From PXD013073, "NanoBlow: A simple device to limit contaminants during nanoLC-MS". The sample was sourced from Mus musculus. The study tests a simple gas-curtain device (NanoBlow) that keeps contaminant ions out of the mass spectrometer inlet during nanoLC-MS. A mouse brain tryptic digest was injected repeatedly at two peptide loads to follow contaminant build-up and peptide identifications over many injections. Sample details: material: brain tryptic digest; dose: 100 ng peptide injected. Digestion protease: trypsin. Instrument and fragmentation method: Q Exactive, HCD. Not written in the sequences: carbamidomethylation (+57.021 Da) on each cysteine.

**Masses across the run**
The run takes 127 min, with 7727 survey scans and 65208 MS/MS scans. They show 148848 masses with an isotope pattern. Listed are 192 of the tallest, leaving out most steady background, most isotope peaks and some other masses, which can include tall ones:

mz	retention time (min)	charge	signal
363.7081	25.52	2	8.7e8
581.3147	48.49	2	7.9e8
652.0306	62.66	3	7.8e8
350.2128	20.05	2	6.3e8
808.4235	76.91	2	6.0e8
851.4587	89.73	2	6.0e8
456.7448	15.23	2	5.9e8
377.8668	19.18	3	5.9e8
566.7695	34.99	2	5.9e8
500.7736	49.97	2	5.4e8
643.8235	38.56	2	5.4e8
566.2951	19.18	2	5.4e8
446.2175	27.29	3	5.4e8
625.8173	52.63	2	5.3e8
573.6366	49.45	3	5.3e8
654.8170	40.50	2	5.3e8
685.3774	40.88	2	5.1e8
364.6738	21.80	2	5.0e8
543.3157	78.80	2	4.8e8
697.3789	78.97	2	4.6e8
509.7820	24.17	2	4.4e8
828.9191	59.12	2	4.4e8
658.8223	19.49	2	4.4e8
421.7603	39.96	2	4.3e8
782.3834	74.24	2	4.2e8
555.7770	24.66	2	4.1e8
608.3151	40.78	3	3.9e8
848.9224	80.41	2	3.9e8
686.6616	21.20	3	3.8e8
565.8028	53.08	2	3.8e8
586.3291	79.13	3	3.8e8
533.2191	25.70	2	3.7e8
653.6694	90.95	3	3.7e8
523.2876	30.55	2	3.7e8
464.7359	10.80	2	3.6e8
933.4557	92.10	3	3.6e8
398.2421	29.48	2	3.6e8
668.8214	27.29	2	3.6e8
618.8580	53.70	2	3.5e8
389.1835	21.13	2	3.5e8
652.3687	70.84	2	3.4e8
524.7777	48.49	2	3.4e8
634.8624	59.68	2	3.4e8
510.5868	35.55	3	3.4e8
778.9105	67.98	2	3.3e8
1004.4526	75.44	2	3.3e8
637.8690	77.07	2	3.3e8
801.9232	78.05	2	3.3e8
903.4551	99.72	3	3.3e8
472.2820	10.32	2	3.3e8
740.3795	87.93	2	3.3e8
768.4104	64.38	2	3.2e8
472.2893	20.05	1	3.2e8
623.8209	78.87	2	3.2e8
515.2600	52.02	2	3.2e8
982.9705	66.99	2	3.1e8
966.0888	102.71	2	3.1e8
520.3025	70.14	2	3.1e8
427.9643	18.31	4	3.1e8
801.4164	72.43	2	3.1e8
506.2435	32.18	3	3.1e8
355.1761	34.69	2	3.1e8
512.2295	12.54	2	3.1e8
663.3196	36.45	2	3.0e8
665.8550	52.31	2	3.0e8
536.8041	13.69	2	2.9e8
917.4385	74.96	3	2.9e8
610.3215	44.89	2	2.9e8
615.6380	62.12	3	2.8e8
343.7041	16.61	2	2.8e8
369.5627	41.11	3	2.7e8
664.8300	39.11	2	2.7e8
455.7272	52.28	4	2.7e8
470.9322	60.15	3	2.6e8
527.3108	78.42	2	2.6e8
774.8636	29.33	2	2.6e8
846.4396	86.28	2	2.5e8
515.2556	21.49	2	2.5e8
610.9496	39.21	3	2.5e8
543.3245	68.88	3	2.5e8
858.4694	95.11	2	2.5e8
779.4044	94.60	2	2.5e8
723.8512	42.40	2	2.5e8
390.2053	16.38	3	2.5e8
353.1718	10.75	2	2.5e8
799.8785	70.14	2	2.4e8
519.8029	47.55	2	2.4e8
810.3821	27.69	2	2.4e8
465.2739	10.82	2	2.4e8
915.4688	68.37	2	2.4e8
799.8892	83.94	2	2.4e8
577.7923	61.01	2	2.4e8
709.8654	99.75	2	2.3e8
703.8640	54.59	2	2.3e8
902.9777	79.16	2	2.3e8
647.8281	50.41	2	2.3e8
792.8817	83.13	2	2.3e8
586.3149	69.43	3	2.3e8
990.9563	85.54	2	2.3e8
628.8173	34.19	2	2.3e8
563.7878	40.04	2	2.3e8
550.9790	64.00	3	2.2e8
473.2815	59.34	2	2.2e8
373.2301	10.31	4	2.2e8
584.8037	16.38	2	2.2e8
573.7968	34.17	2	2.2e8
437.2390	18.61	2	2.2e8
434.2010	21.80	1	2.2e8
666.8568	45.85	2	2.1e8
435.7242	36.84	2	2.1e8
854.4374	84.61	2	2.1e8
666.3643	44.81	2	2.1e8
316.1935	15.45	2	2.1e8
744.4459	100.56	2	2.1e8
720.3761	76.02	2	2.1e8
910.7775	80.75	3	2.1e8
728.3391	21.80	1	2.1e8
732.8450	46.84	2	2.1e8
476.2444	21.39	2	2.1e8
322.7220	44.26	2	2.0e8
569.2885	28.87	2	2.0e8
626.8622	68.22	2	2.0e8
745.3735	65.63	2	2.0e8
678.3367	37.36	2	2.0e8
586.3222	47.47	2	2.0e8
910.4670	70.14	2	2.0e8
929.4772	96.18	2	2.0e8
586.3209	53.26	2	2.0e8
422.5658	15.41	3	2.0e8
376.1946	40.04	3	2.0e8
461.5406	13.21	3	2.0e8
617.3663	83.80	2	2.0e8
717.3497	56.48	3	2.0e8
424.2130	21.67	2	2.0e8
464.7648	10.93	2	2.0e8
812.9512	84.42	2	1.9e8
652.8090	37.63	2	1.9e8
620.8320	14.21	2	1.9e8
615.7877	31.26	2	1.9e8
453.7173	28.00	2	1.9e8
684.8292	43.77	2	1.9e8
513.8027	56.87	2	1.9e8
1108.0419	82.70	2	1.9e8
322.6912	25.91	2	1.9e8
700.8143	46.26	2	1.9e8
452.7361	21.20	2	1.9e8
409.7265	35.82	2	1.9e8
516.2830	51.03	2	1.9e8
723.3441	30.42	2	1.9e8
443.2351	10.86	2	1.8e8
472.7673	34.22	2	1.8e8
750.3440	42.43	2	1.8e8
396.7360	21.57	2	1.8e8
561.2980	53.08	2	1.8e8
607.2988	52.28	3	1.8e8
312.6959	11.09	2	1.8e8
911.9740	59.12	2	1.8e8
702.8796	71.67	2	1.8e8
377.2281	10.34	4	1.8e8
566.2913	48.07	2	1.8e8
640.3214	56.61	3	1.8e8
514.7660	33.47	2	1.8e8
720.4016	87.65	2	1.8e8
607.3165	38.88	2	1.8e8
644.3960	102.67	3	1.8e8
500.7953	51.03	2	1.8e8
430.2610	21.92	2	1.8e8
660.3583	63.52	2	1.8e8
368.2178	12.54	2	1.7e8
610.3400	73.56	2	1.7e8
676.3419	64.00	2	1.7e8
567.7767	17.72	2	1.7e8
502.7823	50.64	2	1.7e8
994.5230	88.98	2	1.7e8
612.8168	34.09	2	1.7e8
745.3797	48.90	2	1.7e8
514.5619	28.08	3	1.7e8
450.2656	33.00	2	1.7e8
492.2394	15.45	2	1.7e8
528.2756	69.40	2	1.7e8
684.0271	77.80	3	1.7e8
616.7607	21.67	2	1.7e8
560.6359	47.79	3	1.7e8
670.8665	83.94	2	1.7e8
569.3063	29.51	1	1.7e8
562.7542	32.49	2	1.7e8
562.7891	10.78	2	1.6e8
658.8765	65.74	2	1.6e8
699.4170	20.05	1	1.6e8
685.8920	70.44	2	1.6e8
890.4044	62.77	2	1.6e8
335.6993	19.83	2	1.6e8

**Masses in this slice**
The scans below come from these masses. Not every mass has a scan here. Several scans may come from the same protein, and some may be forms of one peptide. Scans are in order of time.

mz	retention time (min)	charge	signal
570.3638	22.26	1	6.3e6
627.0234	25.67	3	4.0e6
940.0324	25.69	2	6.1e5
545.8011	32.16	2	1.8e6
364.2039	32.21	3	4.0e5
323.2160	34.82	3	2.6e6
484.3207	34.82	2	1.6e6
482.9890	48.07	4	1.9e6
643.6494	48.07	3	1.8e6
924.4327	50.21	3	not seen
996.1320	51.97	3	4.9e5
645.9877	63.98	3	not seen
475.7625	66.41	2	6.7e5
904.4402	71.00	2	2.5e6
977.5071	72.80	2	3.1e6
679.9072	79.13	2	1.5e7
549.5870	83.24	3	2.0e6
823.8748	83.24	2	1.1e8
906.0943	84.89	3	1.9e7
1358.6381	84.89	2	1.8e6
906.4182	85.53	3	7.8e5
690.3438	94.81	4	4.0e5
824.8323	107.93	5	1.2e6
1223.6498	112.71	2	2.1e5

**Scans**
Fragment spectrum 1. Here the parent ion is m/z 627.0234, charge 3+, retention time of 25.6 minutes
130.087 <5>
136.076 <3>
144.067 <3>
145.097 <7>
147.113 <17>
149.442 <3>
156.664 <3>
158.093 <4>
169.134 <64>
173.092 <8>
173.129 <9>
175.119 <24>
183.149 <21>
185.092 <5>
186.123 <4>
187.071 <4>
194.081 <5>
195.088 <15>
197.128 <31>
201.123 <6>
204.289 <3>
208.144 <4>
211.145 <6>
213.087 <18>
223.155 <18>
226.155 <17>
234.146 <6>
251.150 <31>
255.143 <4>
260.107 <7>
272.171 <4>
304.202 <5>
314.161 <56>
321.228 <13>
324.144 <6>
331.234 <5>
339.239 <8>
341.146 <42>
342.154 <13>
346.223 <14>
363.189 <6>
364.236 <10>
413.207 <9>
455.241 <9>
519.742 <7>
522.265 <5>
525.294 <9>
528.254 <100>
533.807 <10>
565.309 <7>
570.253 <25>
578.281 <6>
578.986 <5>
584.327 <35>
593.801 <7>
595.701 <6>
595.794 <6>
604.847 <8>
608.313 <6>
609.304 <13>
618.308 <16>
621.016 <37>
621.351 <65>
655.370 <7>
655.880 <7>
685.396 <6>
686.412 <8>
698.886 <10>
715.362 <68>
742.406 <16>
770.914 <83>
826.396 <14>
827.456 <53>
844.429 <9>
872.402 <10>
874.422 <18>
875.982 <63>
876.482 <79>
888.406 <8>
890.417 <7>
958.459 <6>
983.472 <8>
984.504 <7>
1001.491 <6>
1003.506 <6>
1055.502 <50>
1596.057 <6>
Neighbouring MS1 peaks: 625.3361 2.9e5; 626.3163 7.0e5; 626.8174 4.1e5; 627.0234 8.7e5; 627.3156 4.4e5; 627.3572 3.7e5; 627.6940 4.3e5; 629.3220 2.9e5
Peaks accounted for: y1 +R = 175.119; y6 = 685.396; y9(2+) +PQR = 533.807; y11(2+) +AA = 604.847; y12(2+) +T = 655.370; y13(2+) +S = 698.886; y15(2+) +GS = 770.914; y16(2+) +L = 827.456; y17(2+) +P = 875.982; y17(3+) = 584.327; b2 +KP = 226.155; b3 +L = 339.239; b8 = 742.406; y1-NH3 = 158.093; y9-NH3(2+) = 525.294; b2-H2O = 208.144; b3-H2O = 321.228; parent-H2O(3+) = 621.016; parent-NH3(3+) = 621.351; y17(2+) M+1 = 876.482
Putative peptide: KPLGSSTAAPQRPIATQR
Conf.: 0.99
Protein: Microtubule-associated protein RP/EB family member 1 (Mapre1, Q61166)

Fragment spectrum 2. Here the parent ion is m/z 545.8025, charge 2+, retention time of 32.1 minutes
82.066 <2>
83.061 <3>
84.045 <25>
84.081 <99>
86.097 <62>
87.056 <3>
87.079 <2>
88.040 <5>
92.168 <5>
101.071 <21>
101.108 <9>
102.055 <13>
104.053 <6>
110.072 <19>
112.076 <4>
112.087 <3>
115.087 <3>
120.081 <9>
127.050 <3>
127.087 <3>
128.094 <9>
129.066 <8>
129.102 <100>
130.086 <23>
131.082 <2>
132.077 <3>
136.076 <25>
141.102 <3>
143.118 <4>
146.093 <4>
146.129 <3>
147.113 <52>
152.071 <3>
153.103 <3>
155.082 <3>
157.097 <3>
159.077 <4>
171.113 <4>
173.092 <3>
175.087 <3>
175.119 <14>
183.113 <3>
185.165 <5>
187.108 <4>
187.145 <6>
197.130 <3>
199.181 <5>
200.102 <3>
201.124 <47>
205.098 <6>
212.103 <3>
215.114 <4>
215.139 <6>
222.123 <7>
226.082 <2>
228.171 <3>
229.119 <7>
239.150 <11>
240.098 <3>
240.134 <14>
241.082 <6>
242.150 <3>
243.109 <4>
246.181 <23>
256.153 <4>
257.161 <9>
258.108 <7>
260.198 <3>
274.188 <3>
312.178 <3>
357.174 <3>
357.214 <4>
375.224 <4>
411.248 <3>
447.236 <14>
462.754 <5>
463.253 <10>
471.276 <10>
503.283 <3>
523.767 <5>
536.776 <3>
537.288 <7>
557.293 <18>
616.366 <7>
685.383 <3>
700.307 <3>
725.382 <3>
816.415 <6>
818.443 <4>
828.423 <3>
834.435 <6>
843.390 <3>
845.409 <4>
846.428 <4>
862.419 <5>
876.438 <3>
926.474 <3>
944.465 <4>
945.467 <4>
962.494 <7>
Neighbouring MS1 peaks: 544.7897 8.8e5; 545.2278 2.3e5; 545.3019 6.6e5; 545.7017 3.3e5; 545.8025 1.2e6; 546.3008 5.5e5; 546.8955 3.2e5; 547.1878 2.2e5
Peaks accounted for: y1 +K = 147.113; y2 +V = 246.181; y3 +E = 375.224; y4 +Q = 503.283; y5 +L = 616.366; y6 +W(diox) = 834.435; y7 +Q = 962.494; b2 +KQ = 257.161; b6 = 845.409; y1-H2O = 129.102; y1-NH3 = 130.086; y2-H2O = 228.171; y3-H2O = 357.214; y7-NH3 = 945.467; b2-H2O = 239.150; b2-NH3 = 240.134; b7-H2O = 926.474; a1 = 101.108; a3 = 447.236; parent-NH3(2+) = 537.288; immonium E-H2O = 84.045; immonium K-NH3 = 84.081; immonium L/I = 86.097; immonium Q = 101.071; immonium E = 102.055
Putative peptide: KQW(diox)LQEVK
Conf.: 0.90
Protein: Aspartate aminotransferase, mitochondrial (Got2, P05202)

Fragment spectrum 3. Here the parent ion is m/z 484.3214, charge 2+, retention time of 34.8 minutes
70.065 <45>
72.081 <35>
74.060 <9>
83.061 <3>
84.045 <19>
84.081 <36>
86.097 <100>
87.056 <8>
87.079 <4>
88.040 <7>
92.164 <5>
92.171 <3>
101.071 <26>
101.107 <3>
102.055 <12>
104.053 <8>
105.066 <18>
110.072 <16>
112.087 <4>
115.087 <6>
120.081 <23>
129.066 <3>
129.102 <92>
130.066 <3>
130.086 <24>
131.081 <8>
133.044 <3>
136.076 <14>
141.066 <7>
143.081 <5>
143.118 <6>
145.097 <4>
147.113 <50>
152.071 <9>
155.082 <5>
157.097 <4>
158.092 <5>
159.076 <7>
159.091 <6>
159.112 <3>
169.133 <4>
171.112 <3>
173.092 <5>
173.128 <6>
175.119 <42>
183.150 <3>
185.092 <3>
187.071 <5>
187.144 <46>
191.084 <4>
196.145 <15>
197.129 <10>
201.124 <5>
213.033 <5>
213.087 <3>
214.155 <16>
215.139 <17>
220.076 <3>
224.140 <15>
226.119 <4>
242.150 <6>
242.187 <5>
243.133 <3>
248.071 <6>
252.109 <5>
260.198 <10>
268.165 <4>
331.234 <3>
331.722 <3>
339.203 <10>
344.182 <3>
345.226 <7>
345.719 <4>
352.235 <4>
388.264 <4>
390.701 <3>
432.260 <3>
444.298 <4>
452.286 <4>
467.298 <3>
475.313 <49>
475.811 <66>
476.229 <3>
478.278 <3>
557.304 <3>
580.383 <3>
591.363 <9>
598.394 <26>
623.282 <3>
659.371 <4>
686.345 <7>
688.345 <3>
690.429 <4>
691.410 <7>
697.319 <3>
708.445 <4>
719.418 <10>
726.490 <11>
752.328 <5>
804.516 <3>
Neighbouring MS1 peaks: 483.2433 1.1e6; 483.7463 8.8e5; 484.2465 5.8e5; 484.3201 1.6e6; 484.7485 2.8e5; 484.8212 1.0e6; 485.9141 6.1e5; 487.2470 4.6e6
Peaks accounted for: y1 +K = 147.113; y2 +I = 260.198; y3 +A = 331.234; y6 +PGL = 598.394; y7 +K = 726.490; b2 +QL = 242.150; b4 +KP = 467.298; b7 +GLA = 708.445; y1-H2O = 129.102; y1-NH3 = 130.086; y2-H2O = 242.187; b2-H2O = 224.140; b3-H2O = 352.235; b7-H2O = 690.429; b7-NH3 = 691.410; b7-H2O(2+) = 345.719; a1 = 101.071; a2 = 214.155; parent-H2O(2+) = 475.313; parent-NH3(2+) = 475.811; int. GL-CO = 143.118; int. PG = 155.082; int. GL = 171.112; int. PGL = 268.165; int. PGLA = 339.203; int. PGLAI = 452.286; immonium P = 70.065; immonium Q-NH3 = 84.045; immonium K-NH3 = 84.081; immonium L/I = 86.097; immonium K = 101.107
Putative peptide: QLKPGLAIK
Conf.: 0.99
Protein: Ankyrin-2 (Ank2, Q8C8R3)

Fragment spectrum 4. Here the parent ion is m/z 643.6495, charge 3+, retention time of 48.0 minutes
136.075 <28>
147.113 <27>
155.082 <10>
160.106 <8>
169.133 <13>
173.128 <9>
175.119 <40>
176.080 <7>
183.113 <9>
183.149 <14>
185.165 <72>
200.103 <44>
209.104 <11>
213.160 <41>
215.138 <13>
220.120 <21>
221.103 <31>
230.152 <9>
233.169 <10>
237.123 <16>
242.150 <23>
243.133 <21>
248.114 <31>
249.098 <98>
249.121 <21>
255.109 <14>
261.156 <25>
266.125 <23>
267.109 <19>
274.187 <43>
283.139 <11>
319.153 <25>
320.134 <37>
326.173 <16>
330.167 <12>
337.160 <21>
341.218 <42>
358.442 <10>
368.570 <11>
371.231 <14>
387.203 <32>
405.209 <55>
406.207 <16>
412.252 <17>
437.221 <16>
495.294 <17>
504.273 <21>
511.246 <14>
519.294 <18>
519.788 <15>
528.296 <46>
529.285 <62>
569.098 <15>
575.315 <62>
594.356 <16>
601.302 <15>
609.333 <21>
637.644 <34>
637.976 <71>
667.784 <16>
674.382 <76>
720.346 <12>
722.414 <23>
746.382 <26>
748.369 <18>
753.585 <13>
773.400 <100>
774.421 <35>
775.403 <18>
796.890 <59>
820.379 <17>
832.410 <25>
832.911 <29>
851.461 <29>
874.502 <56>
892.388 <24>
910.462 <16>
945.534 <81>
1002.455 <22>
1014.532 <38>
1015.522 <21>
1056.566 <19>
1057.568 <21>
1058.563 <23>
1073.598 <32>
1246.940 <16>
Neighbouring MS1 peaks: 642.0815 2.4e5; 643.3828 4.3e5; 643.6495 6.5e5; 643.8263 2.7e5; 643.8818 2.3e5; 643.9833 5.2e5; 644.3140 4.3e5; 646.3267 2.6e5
Peaks accounted for: y1 +R = 175.119; y2 +V = 274.187; y6 = 773.400; y6(2+) = 387.203; y7 +H = 910.462; y12(2+) = 748.369; y13(2+) +P = 796.890; y14(2+) +A = 832.410; b2 +QH = 266.125; b3 +A = 337.160; b7 = 775.403; y5-NH3(2+) = 330.167; y8-H2O(2+) = 511.246; b2-H2O = 248.114; b2-NH3 = 249.098; b3-H2O = 319.153; b3-NH3 = 320.134; b9-NH3 = 1002.455; parent-H2O(3+) = 637.644; parent-NH3(3+) = 637.976; int. PVE = 326.173; y14(2+) M+1 = 832.911
Putative peptide: QHAPVEIDEHPCIEVR
Conf.: 0.99
Protein: Ankyrin-2 (Ank2, Q8C8R3)
Probable second peptide in the scan: VLQATVVAVGSGGK [z=2] - y1 = 147.113; b2 = 213.160; y3 = 261.156; b3 = 341.218; y5 = 405.209; y7 = 575.315; y8 = 674.382; y10 = 874.502; y11 = 945.534; y12 = 1073.598

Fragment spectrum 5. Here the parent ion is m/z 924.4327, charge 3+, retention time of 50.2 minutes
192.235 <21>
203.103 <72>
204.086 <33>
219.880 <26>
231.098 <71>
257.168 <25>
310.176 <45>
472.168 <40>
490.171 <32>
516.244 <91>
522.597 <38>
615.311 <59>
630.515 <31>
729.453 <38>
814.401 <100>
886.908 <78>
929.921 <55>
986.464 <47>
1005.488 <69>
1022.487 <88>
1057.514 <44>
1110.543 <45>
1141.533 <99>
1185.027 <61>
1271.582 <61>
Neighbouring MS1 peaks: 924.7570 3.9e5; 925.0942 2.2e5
Peaks accounted for: y9 = 1005.488; y16(2+) = 929.921; y17(2+) +L = 986.464; y19(2+) +AA = 1057.514; y21(2+) +PA = 1141.533; b2 +TE = 231.098; b5 +GDS = 490.171; b5-H2O = 472.168; a2 = 203.103
Putative peptide: TEGDSPAAALSPQM(ox)HQEPVQQDFSGK
Conf.: 0.35
Protein: Ankyrin-2 (Ank2, Q8C8R3), if the peptide is right

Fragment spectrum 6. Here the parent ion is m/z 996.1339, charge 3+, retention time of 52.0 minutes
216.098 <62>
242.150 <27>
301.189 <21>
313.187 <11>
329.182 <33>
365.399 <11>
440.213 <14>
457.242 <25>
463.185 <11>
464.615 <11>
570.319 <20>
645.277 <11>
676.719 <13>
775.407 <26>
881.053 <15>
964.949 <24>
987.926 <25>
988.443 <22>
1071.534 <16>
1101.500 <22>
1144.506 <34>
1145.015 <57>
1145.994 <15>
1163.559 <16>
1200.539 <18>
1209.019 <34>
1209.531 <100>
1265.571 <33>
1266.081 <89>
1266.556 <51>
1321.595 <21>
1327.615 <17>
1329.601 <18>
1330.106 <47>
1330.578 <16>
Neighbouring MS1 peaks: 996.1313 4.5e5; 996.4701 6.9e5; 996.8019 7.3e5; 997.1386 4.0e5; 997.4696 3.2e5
Peaks accounted for: y8 = 775.407; y11 +ECV = 1163.559; y21(2+) = 1144.506; y22(2+) +E = 1209.019; y23(2+) +I = 1265.571; y24(2+) +Q = 1329.601; b3 +SGA = 216.098; b4 +L = 329.182; b5 +Q = 457.242; b6 +I = 570.319; b5-NH3 = 440.213; b13-NH3 = 1330.578; a4 = 301.189; int. GAL = 242.150; int. ALQ = 313.187; y21(2+) M+1 = 1145.015; y23(2+) M+1 = 1266.081; y24(2+) M+1 = 1330.106
Putative peptide: SGALQIESSEETDQGKYECVATNSAGVR
Conf.: 0.90
Protein: Receptor-type tyrosine-protein phosphatase S (Ptprs, B0V2N1)

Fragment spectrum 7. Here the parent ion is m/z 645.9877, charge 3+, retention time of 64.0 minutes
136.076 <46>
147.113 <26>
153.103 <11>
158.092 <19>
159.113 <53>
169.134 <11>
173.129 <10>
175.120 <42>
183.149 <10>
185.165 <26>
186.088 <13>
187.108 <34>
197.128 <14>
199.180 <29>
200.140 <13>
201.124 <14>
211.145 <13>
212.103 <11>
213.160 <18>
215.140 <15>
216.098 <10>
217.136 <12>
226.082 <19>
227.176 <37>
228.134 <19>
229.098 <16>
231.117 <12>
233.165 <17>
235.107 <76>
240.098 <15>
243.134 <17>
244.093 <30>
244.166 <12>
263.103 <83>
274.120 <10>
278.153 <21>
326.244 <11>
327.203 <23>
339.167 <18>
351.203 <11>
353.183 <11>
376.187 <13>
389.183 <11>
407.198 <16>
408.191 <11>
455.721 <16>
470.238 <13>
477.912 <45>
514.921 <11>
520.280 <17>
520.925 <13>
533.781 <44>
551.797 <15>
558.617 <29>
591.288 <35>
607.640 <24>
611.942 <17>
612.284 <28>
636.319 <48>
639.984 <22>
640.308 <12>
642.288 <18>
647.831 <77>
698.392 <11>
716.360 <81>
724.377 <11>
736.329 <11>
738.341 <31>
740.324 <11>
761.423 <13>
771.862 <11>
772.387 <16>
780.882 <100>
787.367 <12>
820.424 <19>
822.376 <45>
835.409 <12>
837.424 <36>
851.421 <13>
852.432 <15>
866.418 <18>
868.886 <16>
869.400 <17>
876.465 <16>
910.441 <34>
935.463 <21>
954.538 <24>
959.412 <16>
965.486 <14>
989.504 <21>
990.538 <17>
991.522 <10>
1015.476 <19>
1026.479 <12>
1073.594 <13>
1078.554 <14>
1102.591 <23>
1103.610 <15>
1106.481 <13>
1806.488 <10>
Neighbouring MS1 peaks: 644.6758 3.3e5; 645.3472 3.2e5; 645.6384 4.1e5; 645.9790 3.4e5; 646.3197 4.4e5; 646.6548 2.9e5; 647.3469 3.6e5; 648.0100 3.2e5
Peaks accounted for: y1 +R = 175.120; y7(2+) = 407.198; y8 +P = 910.441; y8(2+) = 455.721; y10(2+) +DR = 591.288; y11(2+) +L = 647.831; y12(2+) +H = 716.360; y13(2+) +E = 780.882; y13(3+) = 520.925; y14(2+) +I = 837.424; y14(3+) = 558.617; y15(3+) +F = 607.640; b2 +DF = 263.103; b3 +I = 376.187; b5 +EH = 642.288; y1-NH3 = 158.092; a2 = 235.107; parent-H2O(3+) = 639.984; parent-NH3(3+) = 640.308; int. PPGS = 339.167; immonium Y = 136.076
Putative peptide: DFIEHLDRPPGSSYFR
Conf.: 0.99
Protein: Rab-like protein 6 (Rabl6, Q5U3K5)
Probable second peptide in the scan: SVLNNQLLEMK [z=2] - y1 = 147.113; b2 = 187.108; y2 = 278.153; y4 = 520.280; y6 = 761.423; y8 = 989.504; y9 = 1102.591

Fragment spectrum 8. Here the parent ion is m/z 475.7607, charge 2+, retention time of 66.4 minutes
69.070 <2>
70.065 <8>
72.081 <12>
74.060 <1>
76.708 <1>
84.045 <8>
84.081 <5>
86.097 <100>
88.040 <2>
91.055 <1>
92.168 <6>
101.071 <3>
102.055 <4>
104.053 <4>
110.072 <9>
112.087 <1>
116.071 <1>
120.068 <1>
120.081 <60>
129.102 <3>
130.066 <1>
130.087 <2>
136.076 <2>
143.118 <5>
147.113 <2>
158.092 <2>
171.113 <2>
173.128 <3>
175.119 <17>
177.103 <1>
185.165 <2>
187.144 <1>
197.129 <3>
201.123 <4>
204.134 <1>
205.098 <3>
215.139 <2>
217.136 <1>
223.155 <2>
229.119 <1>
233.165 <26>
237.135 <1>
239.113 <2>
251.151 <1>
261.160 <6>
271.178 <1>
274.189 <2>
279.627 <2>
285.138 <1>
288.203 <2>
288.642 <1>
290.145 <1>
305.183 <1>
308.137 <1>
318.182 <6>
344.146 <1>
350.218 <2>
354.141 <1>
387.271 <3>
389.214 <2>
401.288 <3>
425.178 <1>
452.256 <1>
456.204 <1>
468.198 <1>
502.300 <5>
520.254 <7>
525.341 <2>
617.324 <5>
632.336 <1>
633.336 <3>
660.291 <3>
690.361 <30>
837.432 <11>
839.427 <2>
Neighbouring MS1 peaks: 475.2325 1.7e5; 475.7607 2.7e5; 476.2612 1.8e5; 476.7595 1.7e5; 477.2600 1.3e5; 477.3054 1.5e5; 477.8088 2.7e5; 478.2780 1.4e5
Peaks accounted for: y1 +R = 175.119; y2 +D = 290.145; y3 +V = 389.214; y4 +M = 520.254; y5 +L = 633.336; y6 +G = 690.361; y7 +F = 837.432; b2 +IF = 261.160; b3 +G = 318.182; y1-NH3 = 158.092; a2 = 233.165; int. GL-CO = 143.118; int. GL = 171.113; int. FG-CO = 177.103; int. FG = 205.098; immonium V = 72.081; immonium L/I = 86.097; immonium D = 88.040; immonium M = 104.053; immonium R-NH3 = 112.087; immonium F = 120.081
Putative peptide: IFGLMVDR
Conf.: 0.99
Protein: Ankyrin-2 (Ank2, Q8C8R3)

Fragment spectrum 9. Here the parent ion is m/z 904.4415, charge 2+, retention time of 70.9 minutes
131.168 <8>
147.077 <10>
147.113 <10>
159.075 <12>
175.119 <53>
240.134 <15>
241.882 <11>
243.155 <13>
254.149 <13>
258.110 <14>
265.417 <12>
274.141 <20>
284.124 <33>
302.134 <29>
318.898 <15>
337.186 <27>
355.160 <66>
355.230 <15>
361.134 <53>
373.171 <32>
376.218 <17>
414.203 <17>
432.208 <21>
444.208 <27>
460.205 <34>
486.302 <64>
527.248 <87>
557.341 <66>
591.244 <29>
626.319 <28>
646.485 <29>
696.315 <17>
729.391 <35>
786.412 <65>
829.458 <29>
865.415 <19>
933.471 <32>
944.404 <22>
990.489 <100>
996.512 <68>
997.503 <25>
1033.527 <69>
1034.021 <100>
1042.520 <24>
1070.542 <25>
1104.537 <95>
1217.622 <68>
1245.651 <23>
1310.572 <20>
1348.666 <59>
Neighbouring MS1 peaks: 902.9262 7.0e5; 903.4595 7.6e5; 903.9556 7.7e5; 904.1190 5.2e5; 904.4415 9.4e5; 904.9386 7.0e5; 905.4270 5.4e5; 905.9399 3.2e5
Peaks accounted for: y1 +R = 175.119; y4 +PTL = 486.302; y5 +A = 557.341; y7 +GD = 729.391; y8 +G = 786.412; y9 +F = 933.471; y10 +G = 990.489; y11 +N = 1104.537; y12 +L = 1217.622; y13 +M = 1348.666; b2 +AS = 159.075; b4 +SD = 361.134; b5 +V = 460.205; b6 +M = 591.244; a5 = 432.208; int. DAP = 284.124; int. SDV = 302.134
Putative peptide: ASSDVMLNGFGGDAPTLR
Conf.: 0.99
Protein: Ankyrin-2 (Ank2, Q8C8R3)

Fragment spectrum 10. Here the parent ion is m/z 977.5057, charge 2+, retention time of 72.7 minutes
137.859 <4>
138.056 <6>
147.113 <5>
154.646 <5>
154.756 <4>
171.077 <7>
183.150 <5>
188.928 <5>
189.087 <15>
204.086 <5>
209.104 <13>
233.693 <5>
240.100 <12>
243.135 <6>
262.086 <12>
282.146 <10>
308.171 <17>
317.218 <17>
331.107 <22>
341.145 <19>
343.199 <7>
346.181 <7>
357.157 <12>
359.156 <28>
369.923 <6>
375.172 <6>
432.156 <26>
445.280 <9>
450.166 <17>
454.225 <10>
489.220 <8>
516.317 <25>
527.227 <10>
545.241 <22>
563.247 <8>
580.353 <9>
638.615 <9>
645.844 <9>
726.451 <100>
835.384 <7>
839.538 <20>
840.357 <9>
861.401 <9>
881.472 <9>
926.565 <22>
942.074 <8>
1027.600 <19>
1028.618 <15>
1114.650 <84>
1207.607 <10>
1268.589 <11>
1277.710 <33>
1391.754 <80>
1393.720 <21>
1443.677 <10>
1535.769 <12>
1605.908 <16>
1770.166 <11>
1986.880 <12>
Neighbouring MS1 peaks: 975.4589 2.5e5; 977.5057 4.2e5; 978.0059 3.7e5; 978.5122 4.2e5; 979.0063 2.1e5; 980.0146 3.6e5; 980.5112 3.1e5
Peaks accounted for: y1 +K = 147.113; y3 +GI = 317.218; y4 +Q = 445.280; y5 +A = 516.317; y7 +PL = 726.451; y8 +L = 839.538; y9 +S = 926.565; y11 +ST = 1114.650; y12 +Y = 1277.710; y13 +N = 1391.754; b2 +ST = 189.087; b4 +CT = 450.166; b5 +I = 563.247; b7 +NY = 840.357; b2-H2O = 171.077; b3-H2O = 331.107; b4-H2O = 432.156; b5-H2O = 545.241; int. TC = 262.086; int. CTI-H2O = 357.157; int. CTI = 375.172
Putative peptide: STCTINYSTSLPLAQGIK
Conf.: 0.99
Protein: Alpha-aminoadipic semialdehyde dehydrogenase (Aldh7a1, Q9DBF1)

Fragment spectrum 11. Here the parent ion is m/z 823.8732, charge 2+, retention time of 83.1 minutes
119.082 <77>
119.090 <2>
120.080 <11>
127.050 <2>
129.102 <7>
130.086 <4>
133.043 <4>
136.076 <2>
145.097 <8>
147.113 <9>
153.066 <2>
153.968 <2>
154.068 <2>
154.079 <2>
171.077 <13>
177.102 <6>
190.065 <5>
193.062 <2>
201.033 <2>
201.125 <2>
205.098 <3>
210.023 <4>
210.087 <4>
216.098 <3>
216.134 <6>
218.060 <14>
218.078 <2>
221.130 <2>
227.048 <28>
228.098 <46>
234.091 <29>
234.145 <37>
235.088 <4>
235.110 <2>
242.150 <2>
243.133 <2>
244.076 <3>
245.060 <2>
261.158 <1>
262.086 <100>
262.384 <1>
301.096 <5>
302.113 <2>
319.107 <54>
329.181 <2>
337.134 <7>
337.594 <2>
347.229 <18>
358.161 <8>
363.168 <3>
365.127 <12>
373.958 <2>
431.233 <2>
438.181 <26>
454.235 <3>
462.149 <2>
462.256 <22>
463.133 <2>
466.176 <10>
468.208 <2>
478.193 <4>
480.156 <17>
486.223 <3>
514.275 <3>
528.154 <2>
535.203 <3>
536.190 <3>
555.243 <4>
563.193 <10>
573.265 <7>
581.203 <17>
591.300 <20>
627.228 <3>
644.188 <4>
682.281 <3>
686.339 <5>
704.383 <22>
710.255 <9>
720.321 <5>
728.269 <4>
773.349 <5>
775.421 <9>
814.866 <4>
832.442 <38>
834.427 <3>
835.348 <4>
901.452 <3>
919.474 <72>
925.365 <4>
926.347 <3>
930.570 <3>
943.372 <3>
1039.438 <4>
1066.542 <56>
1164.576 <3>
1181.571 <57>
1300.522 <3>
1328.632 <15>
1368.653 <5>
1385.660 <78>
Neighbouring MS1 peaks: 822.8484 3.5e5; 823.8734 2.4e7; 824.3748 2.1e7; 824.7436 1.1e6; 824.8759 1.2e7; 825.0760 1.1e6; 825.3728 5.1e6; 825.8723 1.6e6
Peaks accounted for: y1 +K = 147.113; y2 +S = 234.145; y3 +I = 347.229; y4 +D = 462.256; y5 +E = 591.300; y6 +L = 704.383; y7 +A = 775.421; y8 +G = 832.442; y9 +S = 919.474; y10 +F = 1066.542; y11 +D = 1181.571; y12 +F = 1328.632; y13 +G = 1385.660; y14(2+) +C = 773.349; b2 +TC = 262.086; b3 +G = 319.107; b4 +F = 466.176; b5 +D = 581.203; b6 +F = 728.269; b12 = 1300.522; y1-H2O = 129.102; y1-NH3 = 130.086; y2-H2O = 216.134; b2-H2O = 244.076; b3-H2O = 301.096; b5-H2O = 563.193; b6-H2O = 710.255; a2 = 234.091; a4 = 438.181; parent-H2O(2+) = 814.866; int. GF-CO = 177.102; int. CG-CO = 190.065; int. IS = 201.125; int. GF = 205.098; int. SGA = 216.098; int. CG = 218.060; int. FS = 235.110; int. GAL = 242.150; int. LE = 243.133; int. SGAL = 329.181; int. LED = 358.161; int. FSGA = 363.168; int. CGF = 365.127; int. CGFD = 480.156; immonium F = 120.080; immonium C(cam) = 133.043
Putative peptide: TCGFDFSGALEDISK
Conf.: 0.99
Protein: Aspartate aminotransferase, mitochondrial (Got2, P05202)

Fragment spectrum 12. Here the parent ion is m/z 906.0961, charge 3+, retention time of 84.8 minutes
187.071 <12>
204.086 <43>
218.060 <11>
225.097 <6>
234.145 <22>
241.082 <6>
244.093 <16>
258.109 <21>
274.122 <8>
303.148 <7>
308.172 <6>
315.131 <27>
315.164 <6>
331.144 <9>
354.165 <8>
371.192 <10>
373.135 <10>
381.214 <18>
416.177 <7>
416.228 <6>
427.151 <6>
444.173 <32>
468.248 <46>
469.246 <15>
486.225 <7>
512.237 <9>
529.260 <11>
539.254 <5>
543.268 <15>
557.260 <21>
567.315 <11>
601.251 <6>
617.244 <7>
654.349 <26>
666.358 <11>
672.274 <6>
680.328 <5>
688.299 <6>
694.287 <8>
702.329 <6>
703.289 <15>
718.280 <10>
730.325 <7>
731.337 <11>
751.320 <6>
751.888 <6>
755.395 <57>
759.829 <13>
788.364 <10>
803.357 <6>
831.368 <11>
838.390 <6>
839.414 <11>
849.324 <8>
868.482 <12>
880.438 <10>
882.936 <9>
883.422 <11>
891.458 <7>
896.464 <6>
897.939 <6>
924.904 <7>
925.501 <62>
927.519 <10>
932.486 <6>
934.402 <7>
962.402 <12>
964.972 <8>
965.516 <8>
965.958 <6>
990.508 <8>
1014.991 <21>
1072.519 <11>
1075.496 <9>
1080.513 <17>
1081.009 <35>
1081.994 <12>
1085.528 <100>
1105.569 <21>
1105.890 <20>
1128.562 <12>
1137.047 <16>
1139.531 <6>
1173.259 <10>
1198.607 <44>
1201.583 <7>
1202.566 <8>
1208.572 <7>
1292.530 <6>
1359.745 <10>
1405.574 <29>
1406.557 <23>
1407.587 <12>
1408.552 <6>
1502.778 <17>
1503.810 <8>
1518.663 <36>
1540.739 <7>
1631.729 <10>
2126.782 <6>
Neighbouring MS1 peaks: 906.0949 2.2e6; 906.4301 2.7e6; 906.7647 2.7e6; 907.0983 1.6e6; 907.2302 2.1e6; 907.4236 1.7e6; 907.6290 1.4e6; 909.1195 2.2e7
Peaks accounted for: y2 +SK = 234.145; y3 +F = 381.214; y4 +S = 468.248; y5 +V = 567.315; y6 +S = 654.349; y7 +T = 755.395; y8 +I = 868.482; y9 +G = 925.501; y10 +C = 1085.528; y10(2+) = 543.268; y11 +I = 1198.607; y15(2+) = 839.414; y16(2+) +S = 882.936; y18(2+) +TY = 1014.991; y19(2+) +M = 1080.513; y20(2+) +L = 1137.047; y21(2+) +E = 1201.583; b2 +AD = 187.071; b3 +Q = 315.131; b4 +E = 444.173; b5 +L = 557.260; b6 +M = 688.299; b12 = 1405.574; b12(2+) = 703.289; b13 +I = 1518.663; b13(2+) = 759.829; b14 +I = 1631.729; b16(2+) +CG = 924.904; b19(2+) +ITS = 1075.496; b4-NH3 = 427.151; b5-H2O = 539.254; b8-H2O = 934.402; b12-H2O(2+) = 694.287; b13-NH3(2+) = 751.320; a4 = 416.177; a5 = 529.260; int. CG = 218.060; int. SH = 225.097; int. DQ = 244.093; int. QE = 258.109; int. IC = 274.122; int. ICG = 331.144; int. QEL = 371.192; int. DQE = 373.135; y19(2+) M+1 = 1081.009
Putative peptide: ADQELMTYSHDNIICGITSVSFSK
Conf.: 0.99
Protein: Guanine nucleotide-binding protein G(I)/G(S)/G(T) subunit beta-1 (Gnb1, P62874)

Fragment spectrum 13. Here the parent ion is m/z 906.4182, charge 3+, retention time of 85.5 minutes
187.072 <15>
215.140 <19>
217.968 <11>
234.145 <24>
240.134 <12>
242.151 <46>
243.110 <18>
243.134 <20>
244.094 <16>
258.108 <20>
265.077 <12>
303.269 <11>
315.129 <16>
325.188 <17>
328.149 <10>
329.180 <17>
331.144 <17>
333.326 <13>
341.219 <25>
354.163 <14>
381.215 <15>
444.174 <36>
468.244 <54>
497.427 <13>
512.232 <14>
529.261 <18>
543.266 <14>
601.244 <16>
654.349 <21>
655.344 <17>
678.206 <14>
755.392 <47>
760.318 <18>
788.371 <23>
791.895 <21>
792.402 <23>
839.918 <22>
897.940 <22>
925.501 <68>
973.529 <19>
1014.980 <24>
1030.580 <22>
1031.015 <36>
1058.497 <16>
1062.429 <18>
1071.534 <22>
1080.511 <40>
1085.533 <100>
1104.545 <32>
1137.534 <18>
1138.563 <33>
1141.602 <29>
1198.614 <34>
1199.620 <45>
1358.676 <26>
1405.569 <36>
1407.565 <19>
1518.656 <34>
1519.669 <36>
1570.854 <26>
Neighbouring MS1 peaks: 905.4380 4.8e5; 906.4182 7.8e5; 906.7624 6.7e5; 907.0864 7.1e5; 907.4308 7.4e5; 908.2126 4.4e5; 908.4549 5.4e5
Peaks accounted for: y2 +SK = 234.145; y3 +F = 381.215; y4 +S = 468.244; y6 +SV = 654.349; y7 +T = 755.392; y9 +GI = 925.501; y10 +C = 1085.533; y10(2+) = 543.266; y11 +I = 1198.614; y18(2+) = 1014.980; y19(2+) +M = 1080.511; b2 +AD = 187.072; b3 +Q = 315.129; b4 +E = 444.174; b12 = 1405.569; b13 +I = 1518.656; int. ICG = 331.144; int. NII = 341.219; y11 M+1 = 1199.620; b13 M+1 = 1519.669
Putative peptide: ADQELMTYSHDNIICGITSVSFSK selected as M+1
Conf.: 0.90
Protein: Guanine nucleotide-binding protein G(I)/G(S)/G(T) subunit beta-1 (Gnb1, P62874)

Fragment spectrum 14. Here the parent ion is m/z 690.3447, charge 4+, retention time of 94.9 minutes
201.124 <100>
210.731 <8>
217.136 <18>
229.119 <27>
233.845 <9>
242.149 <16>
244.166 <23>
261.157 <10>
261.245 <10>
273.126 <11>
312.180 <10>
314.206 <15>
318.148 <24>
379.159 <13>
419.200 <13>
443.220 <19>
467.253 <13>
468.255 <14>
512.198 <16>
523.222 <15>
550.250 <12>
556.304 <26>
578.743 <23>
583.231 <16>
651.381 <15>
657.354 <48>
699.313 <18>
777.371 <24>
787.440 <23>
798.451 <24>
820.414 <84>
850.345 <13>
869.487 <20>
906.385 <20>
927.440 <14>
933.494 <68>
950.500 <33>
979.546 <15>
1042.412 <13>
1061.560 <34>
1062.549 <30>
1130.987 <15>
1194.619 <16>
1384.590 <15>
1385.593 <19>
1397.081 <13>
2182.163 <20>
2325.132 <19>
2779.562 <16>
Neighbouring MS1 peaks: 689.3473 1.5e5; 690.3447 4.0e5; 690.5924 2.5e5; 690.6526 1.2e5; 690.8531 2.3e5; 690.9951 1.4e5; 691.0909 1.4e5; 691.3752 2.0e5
Peaks accounted for: y2 +HR = 312.180; y3 +M = 443.220; y4 +L = 556.304; y5 +T = 657.354; y6 +Y = 820.414; y7 +I = 933.494; y7(2+) = 467.253; y8 +Q = 1061.560; y19(3+) = 777.371; b2 +SL = 201.124; b3 +L = 314.206; b12 = 1385.593; int. LD = 229.119; int. QL = 242.149
Putative peptide: SLLDPSPHMYEDAQLQIYTLMHR
Conf.: 0.99
Protein: Regulator of G-protein signaling 17 (Rgs17, Q9QZB0)

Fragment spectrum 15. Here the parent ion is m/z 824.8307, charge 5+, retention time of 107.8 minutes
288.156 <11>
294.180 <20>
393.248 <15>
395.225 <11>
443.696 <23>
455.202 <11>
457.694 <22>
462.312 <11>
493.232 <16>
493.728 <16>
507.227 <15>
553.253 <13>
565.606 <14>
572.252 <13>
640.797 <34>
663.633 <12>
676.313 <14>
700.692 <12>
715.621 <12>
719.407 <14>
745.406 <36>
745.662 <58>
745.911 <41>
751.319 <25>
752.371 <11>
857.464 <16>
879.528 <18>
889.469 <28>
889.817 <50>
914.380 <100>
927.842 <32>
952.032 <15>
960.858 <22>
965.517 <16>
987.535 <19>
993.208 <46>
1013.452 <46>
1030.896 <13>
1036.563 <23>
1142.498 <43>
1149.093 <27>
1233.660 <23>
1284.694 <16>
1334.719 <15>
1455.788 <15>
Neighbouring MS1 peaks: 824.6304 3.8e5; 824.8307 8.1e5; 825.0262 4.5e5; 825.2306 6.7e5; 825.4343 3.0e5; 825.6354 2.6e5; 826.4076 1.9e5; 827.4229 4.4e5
Peaks accounted for: y2 +FK = 294.180; y3 +V = 393.248; y7 = 879.528; y12 = 1455.788; y22(2+) = 1233.660; y26(3+) = 960.858; y27(3+) +P = 993.208; b7 = 751.319; b8 +Y = 914.380; b8(2+) = 457.694; b9 +V = 1013.452; b9(2+) = 507.227; b10 +E = 1142.498
Putative peptide: VMDHPGNYVEPTIVTGLAHDAPIVHQETFAPILYVFK selected as M+1
Conf.: 0.75
Lower-ranked matches: VMDHPGNYVEPTIVTGLAHDAPIVHQ(deam)ETFAPILYVFK 0.05
A deamidated peptide is hard to tell from a heavier isotope of the unmodified one.
Protein: Alpha-aminoadipic semialdehyde dehydrogenase (Aldh7a1, Q9DBF1), if the peptide is right

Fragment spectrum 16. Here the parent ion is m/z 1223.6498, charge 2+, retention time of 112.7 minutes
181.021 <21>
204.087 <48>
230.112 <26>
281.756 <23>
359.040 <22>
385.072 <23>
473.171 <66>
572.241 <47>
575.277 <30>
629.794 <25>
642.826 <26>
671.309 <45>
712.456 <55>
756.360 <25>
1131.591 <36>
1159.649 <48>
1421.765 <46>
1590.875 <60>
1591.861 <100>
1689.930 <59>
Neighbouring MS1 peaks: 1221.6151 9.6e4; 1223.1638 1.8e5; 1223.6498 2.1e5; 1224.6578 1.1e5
Peaks accounted for: y6 = 712.456; y11 = 1159.649; y13 +N(deam)F = 1421.765; y15 +GL = 1591.861; y21(2+) = 1131.591; b7 = 756.360; int. PDME = 473.171; int. PDMEV = 572.241; int. PDMEVV = 671.309
Putative peptide: ALPDMEVVGLN(deam)FSSATTPELLLK
Conf.: 0.75
Lower-ranked matches: ALPDMEVVGLNFSSATTPELLLK selected as M+1 0.10
A deamidated peptide is hard to tell from a heavier isotope of the unmodified one.
Protein: Cytoplasmic dynein 1 heavy chain 1 (Dync1h1, Q9JHU4)

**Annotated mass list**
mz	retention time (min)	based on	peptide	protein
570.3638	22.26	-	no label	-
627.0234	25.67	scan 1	KPLGSSTAAPQRPIATQR	Mapre1
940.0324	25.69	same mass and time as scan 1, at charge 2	KPLGSSTAAPQRPIATQR	Mapre1
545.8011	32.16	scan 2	KQW(diox)LQEVK	Got2
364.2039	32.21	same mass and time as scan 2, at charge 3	KQW(diox)LQEVK	Got2
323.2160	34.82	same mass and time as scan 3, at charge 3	QLKPGLAIK	Ank2
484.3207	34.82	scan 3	QLKPGLAIK	Ank2
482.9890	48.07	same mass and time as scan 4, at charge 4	QHAPVEIDEHPCIEVR	Ank2
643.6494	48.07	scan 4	QHAPVEIDEHPCIEVR	Ank2
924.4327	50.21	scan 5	TEGDSPAAALSPQM(ox)HQEPVQQDFSGK (only a guess)	Ank2, if the peptide is right
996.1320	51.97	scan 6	SGALQIESSEETDQGKYECVATNSAGVR	Ptprs
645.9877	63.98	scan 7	DFIEHLDRPPGSSYFR	Rabl6
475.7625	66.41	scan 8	IFGLMVDR	Ank2
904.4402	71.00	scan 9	ASSDVMLNGFGGDAPTLR	Ank2
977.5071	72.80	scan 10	STCTINYSTSLPLAQGIK	Aldh7a1
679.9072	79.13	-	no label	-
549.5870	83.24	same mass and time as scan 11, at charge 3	TCGFDFSGALEDISK	Got2
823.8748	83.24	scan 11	TCGFDFSGALEDISK	Got2
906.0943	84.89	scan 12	ADQELMTYSHDNIICGITSVSFSK	Gnb1
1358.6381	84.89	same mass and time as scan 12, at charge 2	ADQELMTYSHDNIICGITSVSFSK	Gnb1
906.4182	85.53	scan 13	ADQELMTYSHDNIICGITSVSFSK selected as M+1	Gnb1
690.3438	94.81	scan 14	SLLDPSPHMYEDAQLQIYTLMHR	Rgs17
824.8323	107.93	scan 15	VMDHPGNYVEPTIVTGLAHDAPIVHQETFAPILYVFK selected as M+1 (uncertain)	Aldh7a1, if the peptide is right
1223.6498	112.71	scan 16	ALPDMEVVGLN(deam)FSSATTPELLLK (uncertain)	Dync1h1

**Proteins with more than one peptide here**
- Scans 2 and 11: 2 peptides of Aspartate aminotransferase, mitochondrial (Got2, P05202). These scans cover residues 186-200 and 338-345 of its 430 residues.
- Scans 3, 4, 8 and 9: 4 peptides of Ankyrin-2 (Ank2, Q8C8R3). These scans cover residues 1209-1226, 1571-1586, 1660-1668 and 3023-3030 of its 3898 residues. Scan 5 may belong here too.